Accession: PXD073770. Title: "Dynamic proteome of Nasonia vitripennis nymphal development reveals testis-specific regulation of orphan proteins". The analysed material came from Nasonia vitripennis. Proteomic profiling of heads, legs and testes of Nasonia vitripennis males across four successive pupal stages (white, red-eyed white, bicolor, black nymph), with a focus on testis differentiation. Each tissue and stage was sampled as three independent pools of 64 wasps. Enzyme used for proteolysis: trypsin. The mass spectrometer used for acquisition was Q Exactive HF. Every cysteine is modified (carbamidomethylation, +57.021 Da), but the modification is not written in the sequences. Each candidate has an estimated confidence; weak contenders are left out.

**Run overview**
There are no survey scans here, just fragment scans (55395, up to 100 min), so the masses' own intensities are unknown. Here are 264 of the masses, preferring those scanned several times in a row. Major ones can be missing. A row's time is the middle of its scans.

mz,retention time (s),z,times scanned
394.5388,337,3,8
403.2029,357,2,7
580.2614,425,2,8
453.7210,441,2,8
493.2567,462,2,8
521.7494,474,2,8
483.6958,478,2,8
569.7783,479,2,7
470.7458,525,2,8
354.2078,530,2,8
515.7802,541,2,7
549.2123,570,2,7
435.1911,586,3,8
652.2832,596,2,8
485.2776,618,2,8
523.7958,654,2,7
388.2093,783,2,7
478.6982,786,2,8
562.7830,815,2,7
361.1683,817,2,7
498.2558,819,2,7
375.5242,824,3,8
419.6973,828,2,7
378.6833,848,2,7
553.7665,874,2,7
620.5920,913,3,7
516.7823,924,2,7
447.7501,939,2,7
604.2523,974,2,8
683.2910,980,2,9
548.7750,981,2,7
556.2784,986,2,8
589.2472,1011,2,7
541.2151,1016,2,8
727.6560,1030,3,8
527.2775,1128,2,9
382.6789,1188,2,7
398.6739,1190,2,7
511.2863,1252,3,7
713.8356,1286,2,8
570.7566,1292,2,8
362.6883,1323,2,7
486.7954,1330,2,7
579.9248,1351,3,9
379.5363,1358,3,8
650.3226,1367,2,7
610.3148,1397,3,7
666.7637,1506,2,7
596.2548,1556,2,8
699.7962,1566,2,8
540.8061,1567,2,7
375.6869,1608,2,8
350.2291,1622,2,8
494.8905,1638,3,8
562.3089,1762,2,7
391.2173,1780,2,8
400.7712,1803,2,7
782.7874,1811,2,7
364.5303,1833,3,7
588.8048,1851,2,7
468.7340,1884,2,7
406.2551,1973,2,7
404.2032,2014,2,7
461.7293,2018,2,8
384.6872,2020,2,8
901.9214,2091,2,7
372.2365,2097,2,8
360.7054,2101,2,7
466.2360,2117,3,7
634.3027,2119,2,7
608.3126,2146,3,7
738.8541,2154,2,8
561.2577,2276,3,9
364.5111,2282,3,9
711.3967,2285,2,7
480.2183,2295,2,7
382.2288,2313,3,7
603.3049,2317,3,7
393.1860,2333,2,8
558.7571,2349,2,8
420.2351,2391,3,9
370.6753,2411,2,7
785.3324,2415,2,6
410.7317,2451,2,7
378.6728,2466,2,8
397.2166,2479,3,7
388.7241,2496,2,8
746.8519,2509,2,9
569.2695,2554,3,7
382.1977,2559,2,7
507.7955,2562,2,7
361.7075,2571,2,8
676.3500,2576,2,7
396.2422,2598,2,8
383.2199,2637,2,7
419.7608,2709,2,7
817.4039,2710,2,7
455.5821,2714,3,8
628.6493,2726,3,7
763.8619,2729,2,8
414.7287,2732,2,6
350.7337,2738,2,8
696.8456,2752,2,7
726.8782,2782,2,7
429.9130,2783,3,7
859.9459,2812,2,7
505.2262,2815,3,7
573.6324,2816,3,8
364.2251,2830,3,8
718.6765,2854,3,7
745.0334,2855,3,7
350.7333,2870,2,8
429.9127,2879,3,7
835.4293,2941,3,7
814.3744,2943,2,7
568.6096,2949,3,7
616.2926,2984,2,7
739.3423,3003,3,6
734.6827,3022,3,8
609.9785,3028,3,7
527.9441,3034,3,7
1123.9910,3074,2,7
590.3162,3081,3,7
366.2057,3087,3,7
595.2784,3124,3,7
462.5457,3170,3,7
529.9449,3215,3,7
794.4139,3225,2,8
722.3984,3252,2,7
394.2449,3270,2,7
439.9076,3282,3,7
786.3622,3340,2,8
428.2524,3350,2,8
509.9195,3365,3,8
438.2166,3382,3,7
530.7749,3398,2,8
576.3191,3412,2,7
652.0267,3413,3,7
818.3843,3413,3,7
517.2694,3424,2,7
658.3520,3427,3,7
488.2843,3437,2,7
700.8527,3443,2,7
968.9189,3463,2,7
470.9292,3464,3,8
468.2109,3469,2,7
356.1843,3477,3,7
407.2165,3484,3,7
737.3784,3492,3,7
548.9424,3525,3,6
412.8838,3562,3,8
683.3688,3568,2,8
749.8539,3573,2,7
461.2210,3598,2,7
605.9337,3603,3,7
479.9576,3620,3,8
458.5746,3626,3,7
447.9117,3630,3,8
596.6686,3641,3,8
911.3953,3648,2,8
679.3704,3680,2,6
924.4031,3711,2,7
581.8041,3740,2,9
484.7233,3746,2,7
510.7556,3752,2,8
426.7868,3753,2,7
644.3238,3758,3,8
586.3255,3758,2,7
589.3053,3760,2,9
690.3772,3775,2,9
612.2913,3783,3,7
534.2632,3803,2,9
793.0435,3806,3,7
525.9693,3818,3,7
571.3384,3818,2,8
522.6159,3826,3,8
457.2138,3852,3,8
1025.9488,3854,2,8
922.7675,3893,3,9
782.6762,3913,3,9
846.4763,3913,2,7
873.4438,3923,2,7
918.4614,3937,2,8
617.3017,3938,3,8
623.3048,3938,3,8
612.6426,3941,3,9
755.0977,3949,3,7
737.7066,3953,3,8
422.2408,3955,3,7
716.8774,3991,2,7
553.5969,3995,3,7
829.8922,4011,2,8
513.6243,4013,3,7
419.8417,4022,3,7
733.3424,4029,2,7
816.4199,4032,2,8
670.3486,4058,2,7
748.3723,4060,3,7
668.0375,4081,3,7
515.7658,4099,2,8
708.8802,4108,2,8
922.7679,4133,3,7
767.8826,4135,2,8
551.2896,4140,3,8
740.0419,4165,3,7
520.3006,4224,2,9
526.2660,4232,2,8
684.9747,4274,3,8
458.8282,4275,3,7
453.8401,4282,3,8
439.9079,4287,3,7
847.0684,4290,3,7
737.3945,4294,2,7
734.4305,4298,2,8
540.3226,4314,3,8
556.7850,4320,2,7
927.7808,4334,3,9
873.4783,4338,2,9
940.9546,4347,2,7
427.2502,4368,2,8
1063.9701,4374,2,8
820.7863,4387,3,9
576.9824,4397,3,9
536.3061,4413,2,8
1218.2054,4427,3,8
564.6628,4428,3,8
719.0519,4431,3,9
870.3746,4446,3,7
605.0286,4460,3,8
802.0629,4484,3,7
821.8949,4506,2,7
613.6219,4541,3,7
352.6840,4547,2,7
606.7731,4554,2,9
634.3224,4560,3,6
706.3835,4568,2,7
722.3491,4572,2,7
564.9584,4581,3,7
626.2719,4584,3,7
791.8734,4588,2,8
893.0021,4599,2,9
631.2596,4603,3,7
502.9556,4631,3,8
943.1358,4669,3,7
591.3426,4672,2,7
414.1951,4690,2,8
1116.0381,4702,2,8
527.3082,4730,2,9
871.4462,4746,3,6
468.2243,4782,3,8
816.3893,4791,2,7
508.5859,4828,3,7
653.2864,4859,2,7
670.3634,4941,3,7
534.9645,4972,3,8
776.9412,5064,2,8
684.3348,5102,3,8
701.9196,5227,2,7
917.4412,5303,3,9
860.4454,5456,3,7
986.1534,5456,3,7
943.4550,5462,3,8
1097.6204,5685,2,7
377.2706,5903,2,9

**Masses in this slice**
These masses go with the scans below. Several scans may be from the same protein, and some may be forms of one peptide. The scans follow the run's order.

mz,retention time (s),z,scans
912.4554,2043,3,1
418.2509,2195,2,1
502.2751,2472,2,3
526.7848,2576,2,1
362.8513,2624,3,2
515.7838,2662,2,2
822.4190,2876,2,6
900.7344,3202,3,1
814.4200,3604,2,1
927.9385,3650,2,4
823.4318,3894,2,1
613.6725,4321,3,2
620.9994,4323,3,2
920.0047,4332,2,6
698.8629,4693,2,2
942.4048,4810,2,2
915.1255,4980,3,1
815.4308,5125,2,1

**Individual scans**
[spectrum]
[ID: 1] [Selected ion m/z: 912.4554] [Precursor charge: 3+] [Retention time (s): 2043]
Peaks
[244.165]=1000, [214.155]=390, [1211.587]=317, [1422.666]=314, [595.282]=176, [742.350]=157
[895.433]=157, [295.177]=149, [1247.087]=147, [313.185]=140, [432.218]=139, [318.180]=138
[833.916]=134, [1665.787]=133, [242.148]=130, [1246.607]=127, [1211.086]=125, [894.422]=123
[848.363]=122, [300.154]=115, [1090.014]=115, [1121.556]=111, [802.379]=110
Matched peaks: 244.165 -> y(2) +PK | 1665.787 -> y(15) | 1211.086 -> y(22)(2+) | 1246.607 -> y(23)(2+) +A | 242.148 -> b(2) +QI | 313.185 -> b(3) +A | 295.177 -> b(3)-H2O | 214.155 -> a(2) | 300.154 -> PTT internal | 1211.587 -> y(22)(2+)+i
Peptide: QIAPSQESVQPTTSSSYVNQNKDPK picked at isotope +2 (prob. 60%)
From: Tudor domain-containing protein 1 (A0A7M7LM90), if the peptide is right

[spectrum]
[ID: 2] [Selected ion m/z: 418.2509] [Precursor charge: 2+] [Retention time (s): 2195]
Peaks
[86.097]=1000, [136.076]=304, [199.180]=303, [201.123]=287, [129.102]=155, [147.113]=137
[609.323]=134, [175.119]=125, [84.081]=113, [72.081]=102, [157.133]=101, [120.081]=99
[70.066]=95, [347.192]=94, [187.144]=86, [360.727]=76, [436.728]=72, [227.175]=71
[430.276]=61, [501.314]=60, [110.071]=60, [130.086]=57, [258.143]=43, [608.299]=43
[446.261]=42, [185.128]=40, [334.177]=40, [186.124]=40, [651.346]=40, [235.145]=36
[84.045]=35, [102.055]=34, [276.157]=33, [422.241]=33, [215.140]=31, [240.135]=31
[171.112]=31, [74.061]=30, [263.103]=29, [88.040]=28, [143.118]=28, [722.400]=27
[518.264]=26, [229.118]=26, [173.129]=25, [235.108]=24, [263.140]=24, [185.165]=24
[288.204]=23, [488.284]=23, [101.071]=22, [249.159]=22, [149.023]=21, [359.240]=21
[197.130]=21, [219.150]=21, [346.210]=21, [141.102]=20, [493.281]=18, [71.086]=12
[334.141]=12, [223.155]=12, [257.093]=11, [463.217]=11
Matched peaks: 147.113 -> y(1) +K | 276.157 -> y(2) +E | 347.192 -> y(3) +A | 446.261 -> y(4) +V | 609.323 -> y(5) +Y | 227.175 -> b(2) +LL | 129.102 -> y(1)-H2O | 130.086 -> y(1)-NH3 | 258.143 -> y(2)-H2O | 199.180 -> a(2) | 143.118 -> VA-CO internal | 171.112 -> VA internal | 235.145 -> YV-CO internal | 263.140 -> YV internal | 334.177 -> YVA internal | 463.217 -> YVAE internal | 72.081 -> immonium V | 84.045 -> immonium E-H2O | 84.081 -> immonium K-NH3 | 86.097 -> immonium L/I | 102.055 -> immonium E | 136.076 -> immonium Y
Peptide: LLYVAEK (prob. 99%)
From: Acylamino-acid-releasing enzyme (100677815, A0A7M7GLZ3)

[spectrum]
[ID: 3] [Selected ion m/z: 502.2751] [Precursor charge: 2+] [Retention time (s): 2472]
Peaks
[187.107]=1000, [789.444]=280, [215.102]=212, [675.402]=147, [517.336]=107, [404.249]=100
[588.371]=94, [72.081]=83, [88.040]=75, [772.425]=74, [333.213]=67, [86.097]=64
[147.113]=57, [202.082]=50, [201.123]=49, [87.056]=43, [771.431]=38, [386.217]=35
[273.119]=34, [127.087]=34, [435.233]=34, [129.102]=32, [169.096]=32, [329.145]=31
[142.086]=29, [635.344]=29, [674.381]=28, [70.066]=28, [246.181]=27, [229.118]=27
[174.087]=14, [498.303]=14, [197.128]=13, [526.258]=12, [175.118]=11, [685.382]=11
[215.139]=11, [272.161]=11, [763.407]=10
Matched peaks: 147.113 -> y(1) +K | 246.181 -> y(2) +V | 333.213 -> y(3) +S | 404.249 -> y(4) +A | 517.336 -> y(5) +I | 588.371 -> y(6) +A | 675.402 -> y(7) +S | 789.444 -> y(8) +N | 215.102 -> b(2) +DV | 329.145 -> b(3) +N | 129.102 -> y(1)-H2O | 771.431 -> y(8)-H2O | 772.425 -> y(8)-NH3 | 386.217 -> y(8)-H2O(2+) | 88.040 -> a(1) | 187.107 -> a(2) | 174.087 -> NS-CO internal | 202.082 -> NS internal | 272.161 -> SAI internal | 273.119 -> NSA internal | 72.081 -> immonium V | 86.097 -> immonium L/I | 87.056 -> immonium N
Peptide: DVNSAIASVK (prob. 99%)
From: Tubulin alpha chain (A0A7M7QFQ4)

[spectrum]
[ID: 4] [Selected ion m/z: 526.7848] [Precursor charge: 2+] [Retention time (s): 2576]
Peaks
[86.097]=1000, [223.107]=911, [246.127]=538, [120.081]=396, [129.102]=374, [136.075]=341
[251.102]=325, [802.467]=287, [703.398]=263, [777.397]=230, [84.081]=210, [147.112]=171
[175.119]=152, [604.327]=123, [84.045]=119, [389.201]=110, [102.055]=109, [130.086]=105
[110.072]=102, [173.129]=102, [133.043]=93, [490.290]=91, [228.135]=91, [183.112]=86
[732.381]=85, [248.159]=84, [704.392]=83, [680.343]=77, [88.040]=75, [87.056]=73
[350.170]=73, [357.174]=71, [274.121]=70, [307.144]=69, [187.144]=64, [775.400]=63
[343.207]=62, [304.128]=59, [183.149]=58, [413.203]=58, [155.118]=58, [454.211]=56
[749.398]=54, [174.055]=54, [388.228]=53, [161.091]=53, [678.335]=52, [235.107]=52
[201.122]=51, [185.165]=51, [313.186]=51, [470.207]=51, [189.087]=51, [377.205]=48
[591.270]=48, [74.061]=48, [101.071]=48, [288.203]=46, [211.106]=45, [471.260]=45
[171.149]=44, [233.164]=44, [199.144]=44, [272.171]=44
Matched peaks: 147.112 -> y(1) +K | 248.159 -> y(2) +T | 377.205 -> y(3) +E | 490.290 -> y(4) +L | 604.327 -> y(5) +N | 703.398 -> y(6) +V | 802.467 -> y(7) +V | 251.102 -> b(2) +SY | 350.170 -> b(3) +V | 129.102 -> y(1)-H2O | 130.086 -> y(1)-NH3 | 223.107 -> a(2) | 171.149 -> VV-CO internal | 199.144 -> VV internal | 228.135 -> NL internal | 313.186 -> VVN internal | 357.174 -> NLE internal | 74.061 -> immonium T | 84.045 -> immonium E-H2O | 84.081 -> immonium K-NH3 | 86.097 -> immonium L/I | 87.056 -> immonium N | 102.055 -> immonium E | 136.075 -> immonium Y
Peptide: SYVVNLETK (prob. 99%)
From: Acylamino-acid-releasing enzyme (100677815, A0A7M7GLZ3)

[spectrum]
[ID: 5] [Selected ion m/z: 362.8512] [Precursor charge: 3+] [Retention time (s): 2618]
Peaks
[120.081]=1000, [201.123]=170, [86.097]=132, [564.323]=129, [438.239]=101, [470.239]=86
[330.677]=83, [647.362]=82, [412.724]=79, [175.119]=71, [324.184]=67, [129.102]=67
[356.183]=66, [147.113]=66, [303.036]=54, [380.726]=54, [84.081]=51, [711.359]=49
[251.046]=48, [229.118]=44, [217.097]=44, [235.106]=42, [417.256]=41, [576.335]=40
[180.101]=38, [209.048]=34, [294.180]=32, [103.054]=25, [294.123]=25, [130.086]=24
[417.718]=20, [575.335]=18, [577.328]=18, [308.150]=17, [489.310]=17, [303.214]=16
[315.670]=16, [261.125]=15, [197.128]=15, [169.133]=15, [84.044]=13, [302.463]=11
Matched peaks: 175.119 -> y(1) +R | 303.214 -> y(2) +K | 417.256 -> y(3) +N | 564.323 -> y(4) +F | 711.359 -> y(5) +M(ox) | 356.183 -> y(5)(2+) | 412.724 -> y(6)(2+) +L | 470.239 -> y(7)(2+) +D | 647.362 -> y(5)-CH4SO | 324.184 -> y(5)-CH4SO(2+) | 380.726 -> y(6)-CH4SO(2+) | 438.239 -> y(7)-CH4SO(2+) | 235.106 -> a(2) | 201.123 -> DL-CO internal | 229.118 -> DL internal | 261.125 -> LM(ox) internal | 84.081 -> immonium K-NH3 | 86.097 -> immonium L/I | 120.081 -> immonium F
Peptide: FDLM(ox)FNKR (prob. 99%)
From: Tubulin alpha chain (A0A7M7QFQ4)

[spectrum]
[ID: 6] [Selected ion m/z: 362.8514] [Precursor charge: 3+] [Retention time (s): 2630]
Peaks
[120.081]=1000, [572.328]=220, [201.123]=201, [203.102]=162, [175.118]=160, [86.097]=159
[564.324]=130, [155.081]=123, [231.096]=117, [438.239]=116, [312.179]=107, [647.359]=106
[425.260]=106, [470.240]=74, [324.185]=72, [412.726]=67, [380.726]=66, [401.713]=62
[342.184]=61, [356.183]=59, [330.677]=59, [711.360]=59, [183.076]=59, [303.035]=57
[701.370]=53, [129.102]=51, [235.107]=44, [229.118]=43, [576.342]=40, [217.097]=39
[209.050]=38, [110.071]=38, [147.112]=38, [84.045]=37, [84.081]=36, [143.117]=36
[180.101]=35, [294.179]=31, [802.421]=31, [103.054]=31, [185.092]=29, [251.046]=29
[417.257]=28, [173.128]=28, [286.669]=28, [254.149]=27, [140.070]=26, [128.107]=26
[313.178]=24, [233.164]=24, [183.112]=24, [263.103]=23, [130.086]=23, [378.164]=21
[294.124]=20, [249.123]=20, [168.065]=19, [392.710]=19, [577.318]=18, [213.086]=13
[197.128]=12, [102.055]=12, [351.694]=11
Same precursor as scan 5 and at about the same time. The peaks in common include scan 5's y(1), y(3), y(4), y(5), y(5)(2+), y(6)(2+) and y(7)(2+).
Matched peaks: 175.118 -> y(1) +R | 417.257 -> y(3) +NK | 564.324 -> y(4) +F | 711.360 -> y(5) +M(ox) | 356.183 -> y(5)(2+) | 412.726 -> y(6)(2+) +L | 470.240 -> y(7)(2+) +D | 263.103 -> b(2) +FD | 647.359 -> y(5)-CH4SO | 324.185 -> y(5)-CH4SO(2+) | 380.726 -> y(6)-CH4SO(2+) | 438.239 -> y(7)-CH4SO(2+) | 235.107 -> a(2) | 84.081 -> immonium K-NH3 | 86.097 -> immonium L/I | 120.081 -> immonium F
Peptide: FDLM(ox)FNKR (prob. 99%)
From: Tubulin alpha chain (A0A7M7QFQ4)

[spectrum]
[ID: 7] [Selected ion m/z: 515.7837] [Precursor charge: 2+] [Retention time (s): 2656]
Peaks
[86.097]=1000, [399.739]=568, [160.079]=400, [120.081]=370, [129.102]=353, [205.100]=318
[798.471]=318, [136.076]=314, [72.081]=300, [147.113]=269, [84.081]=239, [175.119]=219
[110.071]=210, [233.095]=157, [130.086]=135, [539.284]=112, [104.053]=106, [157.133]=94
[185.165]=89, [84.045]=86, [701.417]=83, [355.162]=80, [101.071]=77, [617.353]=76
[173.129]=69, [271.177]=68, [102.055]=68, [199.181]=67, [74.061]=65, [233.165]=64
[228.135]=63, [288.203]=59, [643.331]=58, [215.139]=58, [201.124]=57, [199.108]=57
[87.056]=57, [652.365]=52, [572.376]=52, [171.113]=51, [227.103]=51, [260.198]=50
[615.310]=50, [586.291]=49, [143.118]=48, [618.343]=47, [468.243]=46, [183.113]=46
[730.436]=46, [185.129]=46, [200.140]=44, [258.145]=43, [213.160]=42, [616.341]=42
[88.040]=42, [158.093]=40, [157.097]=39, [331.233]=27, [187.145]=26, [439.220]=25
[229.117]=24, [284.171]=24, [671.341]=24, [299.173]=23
Matched peaks: 147.113 -> y(1) +K | 260.198 -> y(2) +I | 331.233 -> y(3) +A | 572.376 -> y(5) +QL | 701.417 -> y(6) +E | 798.471 -> y(7) +P | 399.739 -> y(7)(2+) | 233.095 -> b(2) +MT | 129.102 -> y(1)-H2O | 130.086 -> y(1)-NH3 | 205.100 -> a(2) | 355.162 -> PEQ internal | 468.243 -> PEQL internal | 539.284 -> PEQLA internal | 652.365 -> PEQLAI internal | 74.061 -> immonium T | 84.045 -> immonium E-H2O | 84.081 -> immonium K-NH3 | 86.097 -> immonium L/I | 101.071 -> immonium Q | 102.055 -> immonium E | 104.053 -> immonium M
Peptide: MTPEQLAIK (prob. 99%)
From: 26S proteasome non-ATPase regulatory subunit 14 (100113844, A0A7M7G877)

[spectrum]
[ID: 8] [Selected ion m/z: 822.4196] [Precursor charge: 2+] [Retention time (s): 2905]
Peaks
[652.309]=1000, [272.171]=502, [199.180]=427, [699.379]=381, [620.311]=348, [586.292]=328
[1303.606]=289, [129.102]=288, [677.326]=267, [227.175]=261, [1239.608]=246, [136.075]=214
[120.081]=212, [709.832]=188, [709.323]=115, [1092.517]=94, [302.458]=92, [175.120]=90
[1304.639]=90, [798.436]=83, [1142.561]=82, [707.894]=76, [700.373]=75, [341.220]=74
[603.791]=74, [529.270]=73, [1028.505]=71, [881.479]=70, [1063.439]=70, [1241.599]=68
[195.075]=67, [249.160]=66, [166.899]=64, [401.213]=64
Matched peaks: 175.120 -> y(1) +R | 272.171 -> y(2) +P | 401.213 -> y(3) +E | 529.270 -> y(4) +Q | 586.292 -> y(5) +G | 699.379 -> y(6) +L | 798.436 -> y(7) +V | 1092.517 -> y(9) +M(ox)M(ox) | 603.791 -> y(10)(2+) +N | 1303.606 -> y(11) +P | 652.309 -> y(11)(2+) | 709.323 -> y(12)(2+) +N | 227.175 -> b(2) +LI | 341.220 -> b(3) +N | 881.479 -> y(8)-CH4SO | 1142.561 -> y(10)-CH4SO | 1239.608 -> y(11)-CH4SO | 620.311 -> y(11)-CH4SO(2+) | 199.180 -> a(2)
Peptide: LINPNM(ox)M(ox)VLGQEPR (prob. 99%)
From: 26S proteasome non-ATPase regulatory subunit 14 (100113844, A0A7M7G877)

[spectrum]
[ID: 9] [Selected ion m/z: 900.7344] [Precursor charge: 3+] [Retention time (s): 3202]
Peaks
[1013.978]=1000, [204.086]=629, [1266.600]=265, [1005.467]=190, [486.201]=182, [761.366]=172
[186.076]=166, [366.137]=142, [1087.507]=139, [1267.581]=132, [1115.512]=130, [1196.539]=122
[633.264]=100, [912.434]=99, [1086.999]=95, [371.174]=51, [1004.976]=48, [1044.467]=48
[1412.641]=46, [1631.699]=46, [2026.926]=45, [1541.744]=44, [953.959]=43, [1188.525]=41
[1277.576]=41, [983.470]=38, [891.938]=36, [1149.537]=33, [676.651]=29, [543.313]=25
Matched peaks: 371.174 -> b(3) +CPL | 486.201 -> b(4) +D | 633.264 -> b(5) +F | 761.366 -> b(6) +K | 1044.467 -> b(9) +PAD | 1115.512 -> b(10) +A | 912.434 -> b(8)-NH3 | 186.076 -> HexNAc-H2O oxonium | 204.086 -> HexNAc oxonium | 366.137 -> HexHexNAc oxonium | 1013.978 -> Y1(2+) | 1086.999 -> Y1+Fuc(2+) | 1196.539 -> Y3(2+) | 1277.576 -> Y4(2+) | 2026.926 -> Y1 | 1087.507 -> Y1+Fuc(2+)+i
Peptide: CPLDFKPADAN(HexNAc2Hex2Fuc1)FTATR (prob. 90%)
From: Chitin-binding type-2 domain-containing protein (100123586, A0A7M7G9E5)

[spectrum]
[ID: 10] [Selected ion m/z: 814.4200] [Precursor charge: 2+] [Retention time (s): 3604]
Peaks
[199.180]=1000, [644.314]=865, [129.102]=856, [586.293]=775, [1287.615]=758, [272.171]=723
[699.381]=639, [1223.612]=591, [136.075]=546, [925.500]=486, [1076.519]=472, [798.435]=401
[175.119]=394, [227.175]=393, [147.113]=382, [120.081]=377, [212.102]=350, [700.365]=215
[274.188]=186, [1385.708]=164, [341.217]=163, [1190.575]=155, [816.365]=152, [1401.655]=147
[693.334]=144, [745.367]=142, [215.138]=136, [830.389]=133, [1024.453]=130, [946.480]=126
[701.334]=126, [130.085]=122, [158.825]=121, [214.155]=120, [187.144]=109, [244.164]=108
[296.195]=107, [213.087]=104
Compared with scan 8, the neutral mass is about 16.00 Da lighter. Shared peaks include that scan's b(2), b(3), y(1), y(2), y(5) and y(6). Moved by the same mass, divided by the ion's charge: that scan's y(9) to 1076.519, y(11) to 1287.615, y(11)(2+) to 644.314, y(12)(2+) to 701.334.
Matched peaks: 175.119 -> y(1) +R | 272.171 -> y(2) +P | 586.293 -> y(5) +GQE | 699.381 -> y(6) +L | 1076.519 -> y(9) +MM(ox)V | 1190.575 -> y(10) +N | 1287.615 -> y(11) +P | 644.314 -> y(11)(2+) | 1401.655 -> y(12) +N | 701.334 -> y(12)(2+) | 227.175 -> b(2) +LI | 341.217 -> b(3) +N | 830.389 -> b(7) | 1223.612 -> y(11)-CH4SO | 199.180 -> a(2) | 212.102 -> NP internal
Peptide: LINPNMM(ox)VLGQEPR (prob. 70%) or LINPNM(ox)MVLGQEPR (prob. 30%)
From: 26S proteasome non-ATPase regulatory subunit 14 (100113844, A0A7M7G877)

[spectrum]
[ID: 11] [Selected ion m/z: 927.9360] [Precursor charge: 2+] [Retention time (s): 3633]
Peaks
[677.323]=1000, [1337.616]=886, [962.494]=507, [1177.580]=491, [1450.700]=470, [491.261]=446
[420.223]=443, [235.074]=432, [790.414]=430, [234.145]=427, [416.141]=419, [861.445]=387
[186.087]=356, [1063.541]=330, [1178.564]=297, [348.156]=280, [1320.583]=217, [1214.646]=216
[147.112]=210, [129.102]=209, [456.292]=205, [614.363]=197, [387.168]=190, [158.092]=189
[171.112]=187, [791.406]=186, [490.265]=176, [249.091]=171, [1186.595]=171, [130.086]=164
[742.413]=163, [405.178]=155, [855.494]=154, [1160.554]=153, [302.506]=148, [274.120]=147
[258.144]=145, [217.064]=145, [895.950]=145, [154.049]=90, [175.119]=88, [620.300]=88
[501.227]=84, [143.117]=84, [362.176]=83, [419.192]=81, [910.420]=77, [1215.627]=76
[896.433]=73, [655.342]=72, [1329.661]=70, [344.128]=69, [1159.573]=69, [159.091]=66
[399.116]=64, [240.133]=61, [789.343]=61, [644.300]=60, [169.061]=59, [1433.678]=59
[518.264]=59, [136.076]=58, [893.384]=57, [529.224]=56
Matched peaks: 147.112 -> y(1) +K | 234.145 -> y(2) +S | 420.223 -> y(3) +W | 491.261 -> y(4) +A | 620.300 -> y(5) +E | 677.323 -> y(6) +G | 790.414 -> y(7) +I | 861.445 -> y(8) +A | 962.494 -> y(9) +T | 1063.541 -> y(10) +T | 1177.580 -> y(11) +N | 1337.616 -> y(12) +C | 1450.700 -> y(13) +L | 171.112 -> b(2) +AV | 258.144 -> b(3) +S | 405.178 -> b(4) +M(ox) | 518.264 -> b(5) +L | 893.384 -> b(8) +CNT | 1178.564 -> b(11) +TAI | 129.102 -> y(1)-H2O | 130.086 -> y(1)-NH3 | 1159.573 -> y(11)-H2O | 1320.583 -> y(12)-NH3 | 1433.678 -> y(13)-NH3 | 240.133 -> b(3)-H2O | 387.168 -> b(4)-H2O | 1160.554 -> b(11)-H2O | 143.117 -> a(2) | 490.265 -> a(5) | 217.064 -> SM(ox)-H2O internal | 235.074 -> SM(ox) internal | 274.120 -> LC internal | 348.156 -> SM(ox)L internal | 159.091 -> immonium W
Peptide: AVSM(ox)LCNTTAIGEAWSK (prob. 99%)
From: Tubulin alpha chain (A0A7M7QFQ4)

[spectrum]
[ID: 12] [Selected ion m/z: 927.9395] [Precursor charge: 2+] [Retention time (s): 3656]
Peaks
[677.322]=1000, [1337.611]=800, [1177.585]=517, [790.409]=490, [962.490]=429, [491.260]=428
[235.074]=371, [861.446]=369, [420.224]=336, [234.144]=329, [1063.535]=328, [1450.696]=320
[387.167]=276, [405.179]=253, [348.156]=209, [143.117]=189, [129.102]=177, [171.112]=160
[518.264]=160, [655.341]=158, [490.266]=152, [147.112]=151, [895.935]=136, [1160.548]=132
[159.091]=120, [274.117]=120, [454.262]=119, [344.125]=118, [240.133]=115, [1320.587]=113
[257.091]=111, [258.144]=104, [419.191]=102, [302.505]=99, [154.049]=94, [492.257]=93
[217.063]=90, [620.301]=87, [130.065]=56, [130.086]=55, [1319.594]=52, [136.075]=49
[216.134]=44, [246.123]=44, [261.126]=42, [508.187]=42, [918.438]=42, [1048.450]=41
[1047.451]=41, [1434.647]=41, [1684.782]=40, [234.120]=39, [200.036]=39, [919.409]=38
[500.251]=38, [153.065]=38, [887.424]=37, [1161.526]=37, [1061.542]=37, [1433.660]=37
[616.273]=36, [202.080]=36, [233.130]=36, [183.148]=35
Same precursor as scan 11 and at about the same time. Shared peaks include scan 11's y(6), y(7), y(8), y(9), y(10), y(11), y(12) and y(13).
Matched peaks: 147.112 -> y(1) +K | 234.144 -> y(2) +S | 420.224 -> y(3) +W | 491.260 -> y(4) +A | 620.301 -> y(5) +E | 677.322 -> y(6) +G | 790.409 -> y(7) +I | 861.446 -> y(8) +A | 962.490 -> y(9) +T | 1063.535 -> y(10) +T | 1177.585 -> y(11) +N | 1337.611 -> y(12) +C | 1450.696 -> y(13) +L | 171.112 -> b(2) +AV | 258.144 -> b(3) +S | 405.179 -> b(4) +M(ox) | 518.264 -> b(5) +L | 129.102 -> y(1)-H2O | 130.086 -> y(1)-NH3 | 216.134 -> y(2)-H2O | 1319.594 -> y(12)-H2O | 1320.587 -> y(12)-NH3 | 1433.660 -> y(13)-NH3 | 240.133 -> b(3)-H2O | 387.167 -> b(4)-H2O | 454.262 -> b(5)-CH4SO | 500.251 -> b(5)-H2O | 1047.451 -> b(10)-H2O | 1048.450 -> b(10)-NH3 | 1160.548 -> b(11)-H2O | 1161.526 -> b(11)-NH3 | 143.117 -> a(2) | 490.266 -> a(5) | 895.935 -> precursor-CH4SO(2+) | 217.063 -> SM(ox)-H2O internal | 233.130 -> M(ox)L-CO internal | 235.074 -> SM(ox) internal | 246.123 -> WS-CO internal | 261.126 -> M(ox)L internal | 274.117 -> WS internal | 348.156 -> SM(ox)L internal | 508.187 -> SM(ox)LC internal | 159.091 -> immonium W
Peptide: AVSM(ox)LCNTTAIGEAWSK (prob. 99%)
From: Tubulin alpha chain (A0A7M7QFQ4)

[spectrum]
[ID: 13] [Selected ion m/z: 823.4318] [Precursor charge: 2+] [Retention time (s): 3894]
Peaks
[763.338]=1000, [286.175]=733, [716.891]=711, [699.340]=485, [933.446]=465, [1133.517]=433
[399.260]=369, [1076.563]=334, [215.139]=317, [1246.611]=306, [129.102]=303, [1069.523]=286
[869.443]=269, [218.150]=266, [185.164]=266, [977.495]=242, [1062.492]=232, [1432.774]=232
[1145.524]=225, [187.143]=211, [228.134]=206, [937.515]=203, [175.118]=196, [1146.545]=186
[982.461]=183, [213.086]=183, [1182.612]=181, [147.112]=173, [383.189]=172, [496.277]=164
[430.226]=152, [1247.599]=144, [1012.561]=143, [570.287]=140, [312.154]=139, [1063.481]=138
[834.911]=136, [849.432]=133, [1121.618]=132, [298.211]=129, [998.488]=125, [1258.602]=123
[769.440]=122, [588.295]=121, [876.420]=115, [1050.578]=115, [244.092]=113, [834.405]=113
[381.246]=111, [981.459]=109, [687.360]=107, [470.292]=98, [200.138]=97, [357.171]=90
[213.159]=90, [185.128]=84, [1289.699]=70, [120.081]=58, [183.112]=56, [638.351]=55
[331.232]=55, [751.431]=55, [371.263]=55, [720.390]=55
Matched peaks: 147.112 -> y(1) +K | 218.150 -> y(2) +A | 331.232 -> y(3) +L | 720.390 -> y(6) +M(ox)LE | 849.432 -> y(7) +E | 977.495 -> y(8) +Q | 1076.563 -> y(9) +V | 228.134 -> b(2) +LN | 357.171 -> b(3) +E | 570.287 -> b(5) +NV | 129.102 -> y(1)-H2O | 1012.561 -> y(9)-CH4SO | 200.138 -> a(2)
Peptide: LNENVVQEM(ox)LELAK (prob. 90%)
From: 26S proteasome non-ATPase regulatory subunit 14 (100113844, A0A7M7G877)
Likely co-fragmented peptide: TIAIIAEGIPENM(ox)TR (2+, m/z 822.94): 175.118 -> y(1) | 215.139 -> b(2) | 286.175 -> b(3) | 399.260 -> b(4) | 763.338 -> y(6) | 769.440 -> b(8) | 876.420 -> y(7) | 933.446 -> y(8) | 1062.492 -> y(9) | 1133.517 -> y(10) | 1246.611 -> y(11)

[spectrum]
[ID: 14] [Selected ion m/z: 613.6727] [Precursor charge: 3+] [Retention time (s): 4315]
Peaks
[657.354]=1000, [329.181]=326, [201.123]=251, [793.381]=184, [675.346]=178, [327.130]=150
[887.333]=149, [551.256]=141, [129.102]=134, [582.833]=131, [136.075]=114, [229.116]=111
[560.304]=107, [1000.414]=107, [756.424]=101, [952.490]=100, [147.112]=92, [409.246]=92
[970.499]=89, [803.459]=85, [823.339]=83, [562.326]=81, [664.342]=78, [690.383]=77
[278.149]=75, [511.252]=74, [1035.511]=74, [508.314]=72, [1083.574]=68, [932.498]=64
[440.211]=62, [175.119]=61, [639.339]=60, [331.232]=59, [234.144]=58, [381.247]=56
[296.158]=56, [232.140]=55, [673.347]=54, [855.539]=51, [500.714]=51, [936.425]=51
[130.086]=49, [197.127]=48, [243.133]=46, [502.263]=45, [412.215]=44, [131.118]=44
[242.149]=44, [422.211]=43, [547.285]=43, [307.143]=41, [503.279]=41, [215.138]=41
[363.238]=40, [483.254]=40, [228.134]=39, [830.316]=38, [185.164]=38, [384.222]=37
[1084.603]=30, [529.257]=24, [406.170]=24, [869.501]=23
Matched peaks: 147.112 -> y(1) +K | 331.232 -> y(3) +LA | 503.279 -> y(5) +GD | 560.304 -> y(6) +G | 657.354 -> y(7) +P | 329.181 -> y(7)(2+) | 756.424 -> y(8) +V | 869.501 -> y(9) +I | 582.833 -> y(12)(2+) +PPT | 384.222 -> b(4) | 547.285 -> b(5) +Y | 675.346 -> b(6) +Q | 970.499 -> b(9) +PPT | 1083.574 -> b(10) +I | 130.086 -> y(1)-NH3 | 201.123 -> y(2)-NH3 | 639.339 -> y(7)-H2O | 952.490 -> b(9)-H2O | 129.102 -> a(2) | 197.127 -> VP internal | 215.138 -> TI internal | 228.134 -> IN internal | 229.116 -> DL internal | 278.149 -> PPT-H2O internal | 296.158 -> PPT internal | 327.130 -> PGGD internal | 406.170 -> NYQ internal | 409.246 -> PPTI internal | 440.211 -> PGGDL internal | 508.314 -> PPTIV internal | 511.252 -> PGGDLA internal | 136.075 -> immonium Y
Peptide: VGINYQPPTIVPGGDLAK (prob. 99%)
From: Tubulin alpha chain (A0A7M7QFQ4)

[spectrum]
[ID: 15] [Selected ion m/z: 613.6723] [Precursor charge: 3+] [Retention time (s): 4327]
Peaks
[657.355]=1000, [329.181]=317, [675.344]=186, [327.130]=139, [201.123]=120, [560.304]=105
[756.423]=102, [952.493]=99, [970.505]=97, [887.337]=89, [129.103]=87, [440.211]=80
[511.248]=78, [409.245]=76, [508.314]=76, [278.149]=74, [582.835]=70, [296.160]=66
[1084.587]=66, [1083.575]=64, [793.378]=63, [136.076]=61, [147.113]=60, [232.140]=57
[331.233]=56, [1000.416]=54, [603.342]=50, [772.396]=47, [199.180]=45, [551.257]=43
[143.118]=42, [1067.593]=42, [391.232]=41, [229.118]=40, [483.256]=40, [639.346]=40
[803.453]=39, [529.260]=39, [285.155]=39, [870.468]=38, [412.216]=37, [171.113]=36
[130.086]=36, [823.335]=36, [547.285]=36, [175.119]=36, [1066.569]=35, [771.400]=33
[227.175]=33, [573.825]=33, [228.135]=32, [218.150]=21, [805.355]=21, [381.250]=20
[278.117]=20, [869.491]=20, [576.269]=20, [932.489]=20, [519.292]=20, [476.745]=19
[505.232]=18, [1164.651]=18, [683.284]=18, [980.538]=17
Same precursor as scan 14 and at about the same time. Recurring here: that scan's b(10), y(1), y(3), y(6), y(7), y(7)(2+), y(8) and y(12)(2+).
Matched peaks: 147.113 -> y(1) +K | 218.150 -> y(2) +A | 331.233 -> y(3) +L | 560.304 -> y(6) +GGD | 657.355 -> y(7) +P | 329.181 -> y(7)(2+) | 756.423 -> y(8) +V | 1164.651 -> y(12) | 582.835 -> y(12)(2+) | 870.468 -> y(17)(2+) | 547.285 -> b(5) | 675.344 -> b(6) +Q | 772.396 -> b(7) +P | 970.505 -> b(9) +PT | 1083.575 -> b(10) +I | 130.086 -> y(1)-NH3 | 201.123 -> y(2)-NH3 | 639.346 -> y(7)-H2O | 573.825 -> y(12)-H2O(2+) | 952.493 -> b(9)-H2O | 129.103 -> a(2) | 519.292 -> a(5) | 143.118 -> GI-CO internal | 171.113 -> GI internal | 228.135 -> IN internal | 229.118 -> DL internal | 278.149 -> PPT-H2O internal | 285.155 -> GIN internal | 296.160 -> PPT internal | 327.130 -> PGGD internal | 409.245 -> PPTI internal | 440.211 -> PGGDL internal | 508.314 -> PPTIV internal | 511.248 -> PGGDLA internal | 136.076 -> immonium Y | 1084.587 -> b(10)+i
Peptide: VGINYQPPTIVPGGDLAK (prob. 99%)
From: Tubulin alpha chain (A0A7M7QFQ4)

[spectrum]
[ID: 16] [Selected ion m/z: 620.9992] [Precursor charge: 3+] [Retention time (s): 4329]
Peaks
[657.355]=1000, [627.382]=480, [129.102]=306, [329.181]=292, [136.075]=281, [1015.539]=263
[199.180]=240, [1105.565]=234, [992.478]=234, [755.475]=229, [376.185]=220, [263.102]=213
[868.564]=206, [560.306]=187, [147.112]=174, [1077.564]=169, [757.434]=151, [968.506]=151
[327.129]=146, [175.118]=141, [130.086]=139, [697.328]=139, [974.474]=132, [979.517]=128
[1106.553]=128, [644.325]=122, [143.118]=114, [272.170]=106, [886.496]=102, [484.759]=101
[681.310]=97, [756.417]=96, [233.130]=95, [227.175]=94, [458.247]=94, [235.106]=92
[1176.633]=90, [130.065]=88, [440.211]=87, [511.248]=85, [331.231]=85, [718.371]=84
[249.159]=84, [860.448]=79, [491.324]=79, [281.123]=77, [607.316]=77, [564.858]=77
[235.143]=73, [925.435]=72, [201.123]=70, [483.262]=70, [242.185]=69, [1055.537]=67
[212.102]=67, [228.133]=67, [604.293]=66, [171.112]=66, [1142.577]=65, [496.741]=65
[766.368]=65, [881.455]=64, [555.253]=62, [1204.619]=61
Matched peaks: none made
Peptide: no peptide assigned

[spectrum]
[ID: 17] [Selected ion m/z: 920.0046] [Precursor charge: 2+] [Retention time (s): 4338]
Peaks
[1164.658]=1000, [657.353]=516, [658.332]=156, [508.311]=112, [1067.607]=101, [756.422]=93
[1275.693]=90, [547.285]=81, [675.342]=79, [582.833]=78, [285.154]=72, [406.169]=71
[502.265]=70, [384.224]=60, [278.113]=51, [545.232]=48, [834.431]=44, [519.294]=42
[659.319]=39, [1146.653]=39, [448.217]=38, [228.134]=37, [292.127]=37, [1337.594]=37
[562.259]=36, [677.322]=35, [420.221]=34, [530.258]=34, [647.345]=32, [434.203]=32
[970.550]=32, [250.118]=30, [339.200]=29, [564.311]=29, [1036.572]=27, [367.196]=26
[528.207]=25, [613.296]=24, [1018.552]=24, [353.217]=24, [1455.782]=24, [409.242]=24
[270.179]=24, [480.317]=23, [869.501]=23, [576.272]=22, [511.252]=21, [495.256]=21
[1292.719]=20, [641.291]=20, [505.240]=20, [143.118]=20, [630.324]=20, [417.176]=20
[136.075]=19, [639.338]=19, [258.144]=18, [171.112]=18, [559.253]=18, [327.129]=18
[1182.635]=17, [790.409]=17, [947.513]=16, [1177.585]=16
The same neutral mass as scan 15, in a different charge state and at about the same time. Shared peaks include scan 15's b(5), b(6), y(7), y(8), y(12) and y(12)(2+).
Matched peaks: 657.353 -> y(7) | 756.422 -> y(8) +V | 869.501 -> y(9) +I | 970.550 -> y(10) +T | 1067.607 -> y(11) +P | 1164.658 -> y(12) +P | 582.833 -> y(12)(2+) | 1292.719 -> y(13) +Q | 1455.782 -> y(14) +Y | 270.179 -> b(3) +VGI | 384.224 -> b(4) +N | 547.285 -> b(5) +Y | 675.342 -> b(6) +Q | 1182.635 -> b(11) | 639.338 -> y(7)-H2O | 1146.653 -> y(12)-H2O | 1275.693 -> y(13)-NH3 | 367.196 -> b(4)-NH3 | 530.258 -> b(5)-NH3 | 519.294 -> a(5) | 647.345 -> a(6) | 143.118 -> GI-CO internal | 171.112 -> GI internal | 228.134 -> IN internal | 250.118 -> NY-CO internal | 278.113 -> NY internal | 285.154 -> GIN internal | 292.127 -> YQ internal | 327.129 -> PGGD internal | 406.169 -> NYQ internal | 409.242 -> PPTI internal | 448.217 -> GINY internal | 508.311 -> PPTIV internal | 511.252 -> PGGDLA internal | 136.075 -> immonium Y
Peptide: VGINYQPPTIVPGGDLAK (prob. 99%)
From: Tubulin alpha chain (A0A7M7QFQ4)

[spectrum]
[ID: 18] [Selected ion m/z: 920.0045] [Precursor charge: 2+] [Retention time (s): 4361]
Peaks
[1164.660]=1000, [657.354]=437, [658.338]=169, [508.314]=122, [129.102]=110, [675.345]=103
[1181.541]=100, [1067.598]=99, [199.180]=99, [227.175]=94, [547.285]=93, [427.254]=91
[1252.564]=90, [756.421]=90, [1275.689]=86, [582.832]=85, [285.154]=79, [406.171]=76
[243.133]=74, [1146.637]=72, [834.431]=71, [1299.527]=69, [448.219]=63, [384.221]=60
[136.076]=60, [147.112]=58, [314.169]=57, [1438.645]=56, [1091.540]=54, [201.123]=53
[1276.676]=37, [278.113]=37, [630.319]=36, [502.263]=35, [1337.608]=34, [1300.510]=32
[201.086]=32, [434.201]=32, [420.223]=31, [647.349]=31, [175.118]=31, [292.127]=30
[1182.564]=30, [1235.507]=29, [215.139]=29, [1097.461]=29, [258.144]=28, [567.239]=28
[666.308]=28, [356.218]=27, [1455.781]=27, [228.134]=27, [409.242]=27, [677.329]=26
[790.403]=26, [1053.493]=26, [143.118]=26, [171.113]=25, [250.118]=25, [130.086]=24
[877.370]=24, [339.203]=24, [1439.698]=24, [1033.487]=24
Same precursor as scan 17 and at about the same time. Shared peaks include scan 17's b(5), b(6), y(7), y(8), y(11), y(12), y(12)(2+) and y(14).
Matched peaks: 147.112 -> y(1) +K | 657.354 -> y(7) | 756.421 -> y(8) +V | 1067.598 -> y(11) +PTI | 1164.660 -> y(12) +P | 582.832 -> y(12)(2+) | 1455.781 -> y(14) +YQ | 384.221 -> b(4) | 547.285 -> b(5) +Y | 675.345 -> b(6) +Q | 130.086 -> y(1)-NH3 | 201.123 -> y(2)-NH3 | 1146.637 -> y(12)-H2O | 1275.689 -> y(13)-NH3 | 129.102 -> a(2) | 647.349 -> a(6) | 143.118 -> GI-CO internal | 171.113 -> GI internal | 215.139 -> TI internal | 228.134 -> IN internal | 250.118 -> NY-CO internal | 278.113 -> NY internal | 285.154 -> GIN internal | 292.127 -> YQ internal | 406.171 -> NYQ internal | 409.242 -> PPTI internal | 448.219 -> GINY internal | 508.314 -> PPTIV internal | 136.076 -> immonium Y
Peptide: VGINYQPPTIVPGGDLAK (prob. 90%)
From: Tubulin alpha chain (A0A7M7QFQ4)

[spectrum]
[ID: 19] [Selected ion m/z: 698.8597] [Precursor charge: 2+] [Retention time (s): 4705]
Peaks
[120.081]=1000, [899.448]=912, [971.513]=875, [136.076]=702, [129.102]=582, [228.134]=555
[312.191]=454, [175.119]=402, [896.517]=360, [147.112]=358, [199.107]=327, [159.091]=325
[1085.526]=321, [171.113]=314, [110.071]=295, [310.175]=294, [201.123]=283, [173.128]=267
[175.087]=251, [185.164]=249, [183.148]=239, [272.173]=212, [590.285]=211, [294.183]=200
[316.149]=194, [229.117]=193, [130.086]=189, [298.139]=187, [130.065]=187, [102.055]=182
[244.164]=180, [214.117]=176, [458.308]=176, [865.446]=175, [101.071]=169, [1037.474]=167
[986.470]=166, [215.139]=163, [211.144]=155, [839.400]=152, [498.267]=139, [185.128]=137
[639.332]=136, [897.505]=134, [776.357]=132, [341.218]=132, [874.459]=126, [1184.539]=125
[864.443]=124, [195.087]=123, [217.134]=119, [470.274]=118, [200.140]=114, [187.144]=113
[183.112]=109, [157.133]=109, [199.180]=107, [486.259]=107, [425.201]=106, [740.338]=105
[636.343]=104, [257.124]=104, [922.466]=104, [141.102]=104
Matched peaks: 147.112 -> y(1) +K | 310.175 -> y(2) +Y | 425.201 -> y(3) +D | 639.332 -> y(5) +TL | 899.448 -> y(7) +PY | 1085.526 -> y(8) +W | 199.107 -> b(2) +TP | 312.191 -> b(3) +I | 498.267 -> b(4) +W | 129.102 -> y(1)-H2O | 130.086 -> y(1)-NH3 | 294.183 -> b(3)-H2O | 171.113 -> a(2) | 470.274 -> a(4) | 136.076 -> immonium Y | 159.091 -> immonium W
Peptide: TPIWPYTLDYK (prob. 99%)
From: Chitin-binding type-2 domain-containing protein (100123586, A0A7M7G9E5)

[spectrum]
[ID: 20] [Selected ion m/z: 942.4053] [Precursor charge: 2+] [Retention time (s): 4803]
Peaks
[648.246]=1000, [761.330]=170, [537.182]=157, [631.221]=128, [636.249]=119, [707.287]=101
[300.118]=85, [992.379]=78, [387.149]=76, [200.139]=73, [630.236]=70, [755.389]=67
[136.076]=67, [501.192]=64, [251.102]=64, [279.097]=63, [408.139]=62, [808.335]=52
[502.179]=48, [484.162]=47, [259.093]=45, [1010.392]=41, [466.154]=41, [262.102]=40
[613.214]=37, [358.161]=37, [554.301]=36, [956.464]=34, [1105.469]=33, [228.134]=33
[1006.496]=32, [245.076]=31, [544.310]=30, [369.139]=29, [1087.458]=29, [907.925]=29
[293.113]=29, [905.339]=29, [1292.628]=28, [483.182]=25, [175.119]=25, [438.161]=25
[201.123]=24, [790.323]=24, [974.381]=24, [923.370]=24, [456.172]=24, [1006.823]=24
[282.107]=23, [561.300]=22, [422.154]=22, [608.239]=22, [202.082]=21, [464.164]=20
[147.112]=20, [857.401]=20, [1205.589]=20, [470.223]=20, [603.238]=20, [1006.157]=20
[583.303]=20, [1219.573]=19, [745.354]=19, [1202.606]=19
Matched peaks: 262.102 -> y(2) +NE | 464.164 -> y(4) +DS | 648.246 -> y(6) +PS | 761.330 -> y(7) +I | 279.097 -> b(2) +DY | 408.139 -> b(3) +E | 537.182 -> b(4) +E | 636.249 -> b(5) +V | 707.287 -> b(6) +A | 808.335 -> b(7) +T | 1010.392 -> b(9) +DS | 245.076 -> y(2)-NH3 | 630.236 -> y(6)-H2O | 631.221 -> y(6)-NH3 | 790.323 -> b(7)-H2O | 992.379 -> b(9)-H2O | 1105.469 -> b(10)-H2O | 251.102 -> a(2) | 201.123 -> SI internal | 202.082 -> SN internal | 259.093 -> EE internal | 282.107 -> PSD-H2O internal | 293.113 -> YE internal | 300.118 -> PSD internal | 358.161 -> EEV internal | 387.149 -> PSDS internal | 422.154 -> YEE internal | 501.192 -> PSDSN internal | 136.076 -> immonium Y
Peptide: DYEEVATDSIIPSDSNE (prob. 99%)
From: Tubulin alpha chain (A0A7M7QFQ4)

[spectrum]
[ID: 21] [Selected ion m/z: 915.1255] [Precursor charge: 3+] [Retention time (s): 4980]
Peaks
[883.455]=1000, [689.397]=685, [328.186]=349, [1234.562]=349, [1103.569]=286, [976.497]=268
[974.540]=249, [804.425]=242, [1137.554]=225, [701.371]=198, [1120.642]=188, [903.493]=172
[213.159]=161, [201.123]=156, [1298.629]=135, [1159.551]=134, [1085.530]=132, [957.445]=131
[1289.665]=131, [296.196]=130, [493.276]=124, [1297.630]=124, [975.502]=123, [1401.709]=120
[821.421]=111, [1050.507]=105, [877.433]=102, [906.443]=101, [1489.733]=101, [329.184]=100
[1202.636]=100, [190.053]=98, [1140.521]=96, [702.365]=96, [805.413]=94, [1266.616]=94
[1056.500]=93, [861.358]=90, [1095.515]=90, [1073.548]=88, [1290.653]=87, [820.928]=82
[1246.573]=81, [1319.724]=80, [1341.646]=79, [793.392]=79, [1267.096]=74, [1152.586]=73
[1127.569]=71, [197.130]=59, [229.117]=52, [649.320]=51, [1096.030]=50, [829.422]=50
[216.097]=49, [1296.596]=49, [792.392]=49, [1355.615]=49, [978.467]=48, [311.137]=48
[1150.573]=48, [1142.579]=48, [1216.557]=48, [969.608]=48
Matched peaks: none made
Peptide: no peptide assigned

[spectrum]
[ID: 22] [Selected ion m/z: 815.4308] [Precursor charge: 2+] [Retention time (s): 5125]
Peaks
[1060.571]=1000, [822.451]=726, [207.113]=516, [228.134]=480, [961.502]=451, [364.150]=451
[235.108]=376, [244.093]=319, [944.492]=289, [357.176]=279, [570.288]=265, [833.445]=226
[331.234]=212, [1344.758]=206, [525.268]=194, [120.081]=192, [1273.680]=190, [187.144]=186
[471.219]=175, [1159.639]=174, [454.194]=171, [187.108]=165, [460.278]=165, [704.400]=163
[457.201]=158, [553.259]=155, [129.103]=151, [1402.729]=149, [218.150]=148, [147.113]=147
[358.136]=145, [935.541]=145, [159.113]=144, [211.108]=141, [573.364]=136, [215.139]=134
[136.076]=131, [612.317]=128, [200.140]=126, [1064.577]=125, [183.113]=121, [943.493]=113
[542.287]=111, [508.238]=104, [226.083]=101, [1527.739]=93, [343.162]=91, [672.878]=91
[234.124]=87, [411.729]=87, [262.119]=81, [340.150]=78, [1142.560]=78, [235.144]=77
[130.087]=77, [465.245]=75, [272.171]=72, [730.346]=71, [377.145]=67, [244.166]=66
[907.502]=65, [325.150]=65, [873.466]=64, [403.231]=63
Relative to scan 13, the neutral mass is about 16.00 Da lighter. Recurring here: that scan's b(2), b(3), b(5), y(1), y(2) and y(3). Moved by the same mass: that scan's y(6) to 704.400, y(7) to 833.445, y(8) to 961.502, y(9) to 1060.571.
Matched peaks: 147.113 -> y(1) +K | 218.150 -> y(2) +A | 331.234 -> y(3) +L | 460.278 -> y(4) +E | 573.364 -> y(5) +L | 704.400 -> y(6) +M | 833.445 -> y(7) +E | 961.502 -> y(8) +Q | 1060.571 -> y(9) +V | 1159.639 -> y(10) +V | 1273.680 -> y(11) +N | 1402.729 -> y(12) +E | 228.134 -> b(2) +LN | 357.176 -> b(3) +E | 471.219 -> b(4) +N | 570.288 -> b(5) +V | 129.103 -> y(1)-H2O | 130.087 -> y(1)-NH3 | 943.493 -> y(8)-H2O | 211.108 -> b(2)-NH3 | 340.150 -> b(3)-NH3 | 454.194 -> b(4)-NH3 | 553.259 -> b(5)-NH3 | 200.140 -> a(2) | 226.083 -> NE-H2O internal | 244.093 -> NE internal | 325.150 -> ENV-H2O internal | 343.162 -> ENV internal | 358.136 -> NEN internal | 457.201 -> NENV internal
Peptide: LNENVVQEMLELAK (prob. 99%)
From: 26S proteasome non-ATPase regulatory subunit 14 (100113844, A0A7M7G877)

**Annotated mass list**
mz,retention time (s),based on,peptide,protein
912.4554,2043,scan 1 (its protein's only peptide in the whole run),QIAPSQESVQPTTSSSYVNQNKDPK picked at isotope +2 (uncertain),"Tudor domain-containing protein 1 (A0A7M7LM90), if the peptide is right (rests on one peptide)"
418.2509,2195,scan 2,LLYVAEK,Acylamino-acid-releasing enzyme (A0A7M7GLZ3)
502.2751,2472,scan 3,DVNSAIASVK,Tubulin alpha chain (A0A7M7QFQ4)
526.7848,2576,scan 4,SYVVNLETK,Acylamino-acid-releasing enzyme (A0A7M7GLZ3)
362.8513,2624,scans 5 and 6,FDLM(ox)FNKR,Tubulin alpha chain (A0A7M7QFQ4)
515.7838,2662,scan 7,MTPEQLAIK,26S proteasome non-ATPase regulatory subunit 14 (A0A7M7G877)
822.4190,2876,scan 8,LINPNM(ox)M(ox)VLGQEPR,26S proteasome non-ATPase regulatory subunit 14 (A0A7M7G877)
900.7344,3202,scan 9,CPLDFKPADAN(HexNAc2Hex2Fuc1)FTATR,Chitin-binding type-2 domain-containing protein (A0A7M7G9E5)
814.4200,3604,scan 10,LINPNMM(ox)VLGQEPR (site uncertain),26S proteasome non-ATPase regulatory subunit 14 (A0A7M7G877)
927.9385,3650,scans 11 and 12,AVSM(ox)LCNTTAIGEAWSK,Tubulin alpha chain (A0A7M7QFQ4)
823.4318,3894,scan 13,LNENVVQEM(ox)LELAK,26S proteasome non-ATPase regulatory subunit 14 (A0A7M7G877)
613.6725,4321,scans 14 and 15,VGINYQPPTIVPGGDLAK,Tubulin alpha chain (A0A7M7QFQ4)
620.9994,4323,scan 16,not assigned,-
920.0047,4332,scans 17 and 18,VGINYQPPTIVPGGDLAK,Tubulin alpha chain (A0A7M7QFQ4)
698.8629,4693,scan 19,TPIWPYTLDYK,Chitin-binding type-2 domain-containing protein (A0A7M7G9E5)
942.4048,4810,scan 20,DYEEVATDSIIPSDSNE,Tubulin alpha chain (A0A7M7QFQ4)
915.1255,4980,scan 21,not assigned,-
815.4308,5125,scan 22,LNENVVQEMLELAK,26S proteasome non-ATPase regulatory subunit 14 (A0A7M7G877)

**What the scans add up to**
- Scans 2 and 4: 2 peptides of Acylamino-acid-releasing enzyme (100677815, A0A7M7GLZ3). These scans cover residues 142-148 and 365-373 of its 710 residues.
- Scans 3, 5, 6, 11, 12, 14, 15, 17, 18 and 20: 5 peptides of Tubulin alpha chain (A0A7M7QFQ4). These scans cover residues 326-335, 352-369, 373-389, 394-401 and 430-446 of its 447 residues.
- Scans 7, 8, 10, 13 and 22: 3 peptides of 26S proteasome non-ATPase regulatory subunit 14 (100113844, A0A7M7G877). These scans cover residues 163-176, 241-254 and 266-274 of its 311 residues.
- Scans 9 and 19: 2 peptides of Chitin-binding type-2 domain-containing protein (100123586, A0A7M7G9E5). These scans cover residues 282-292 and 441-456 of its 489 residues.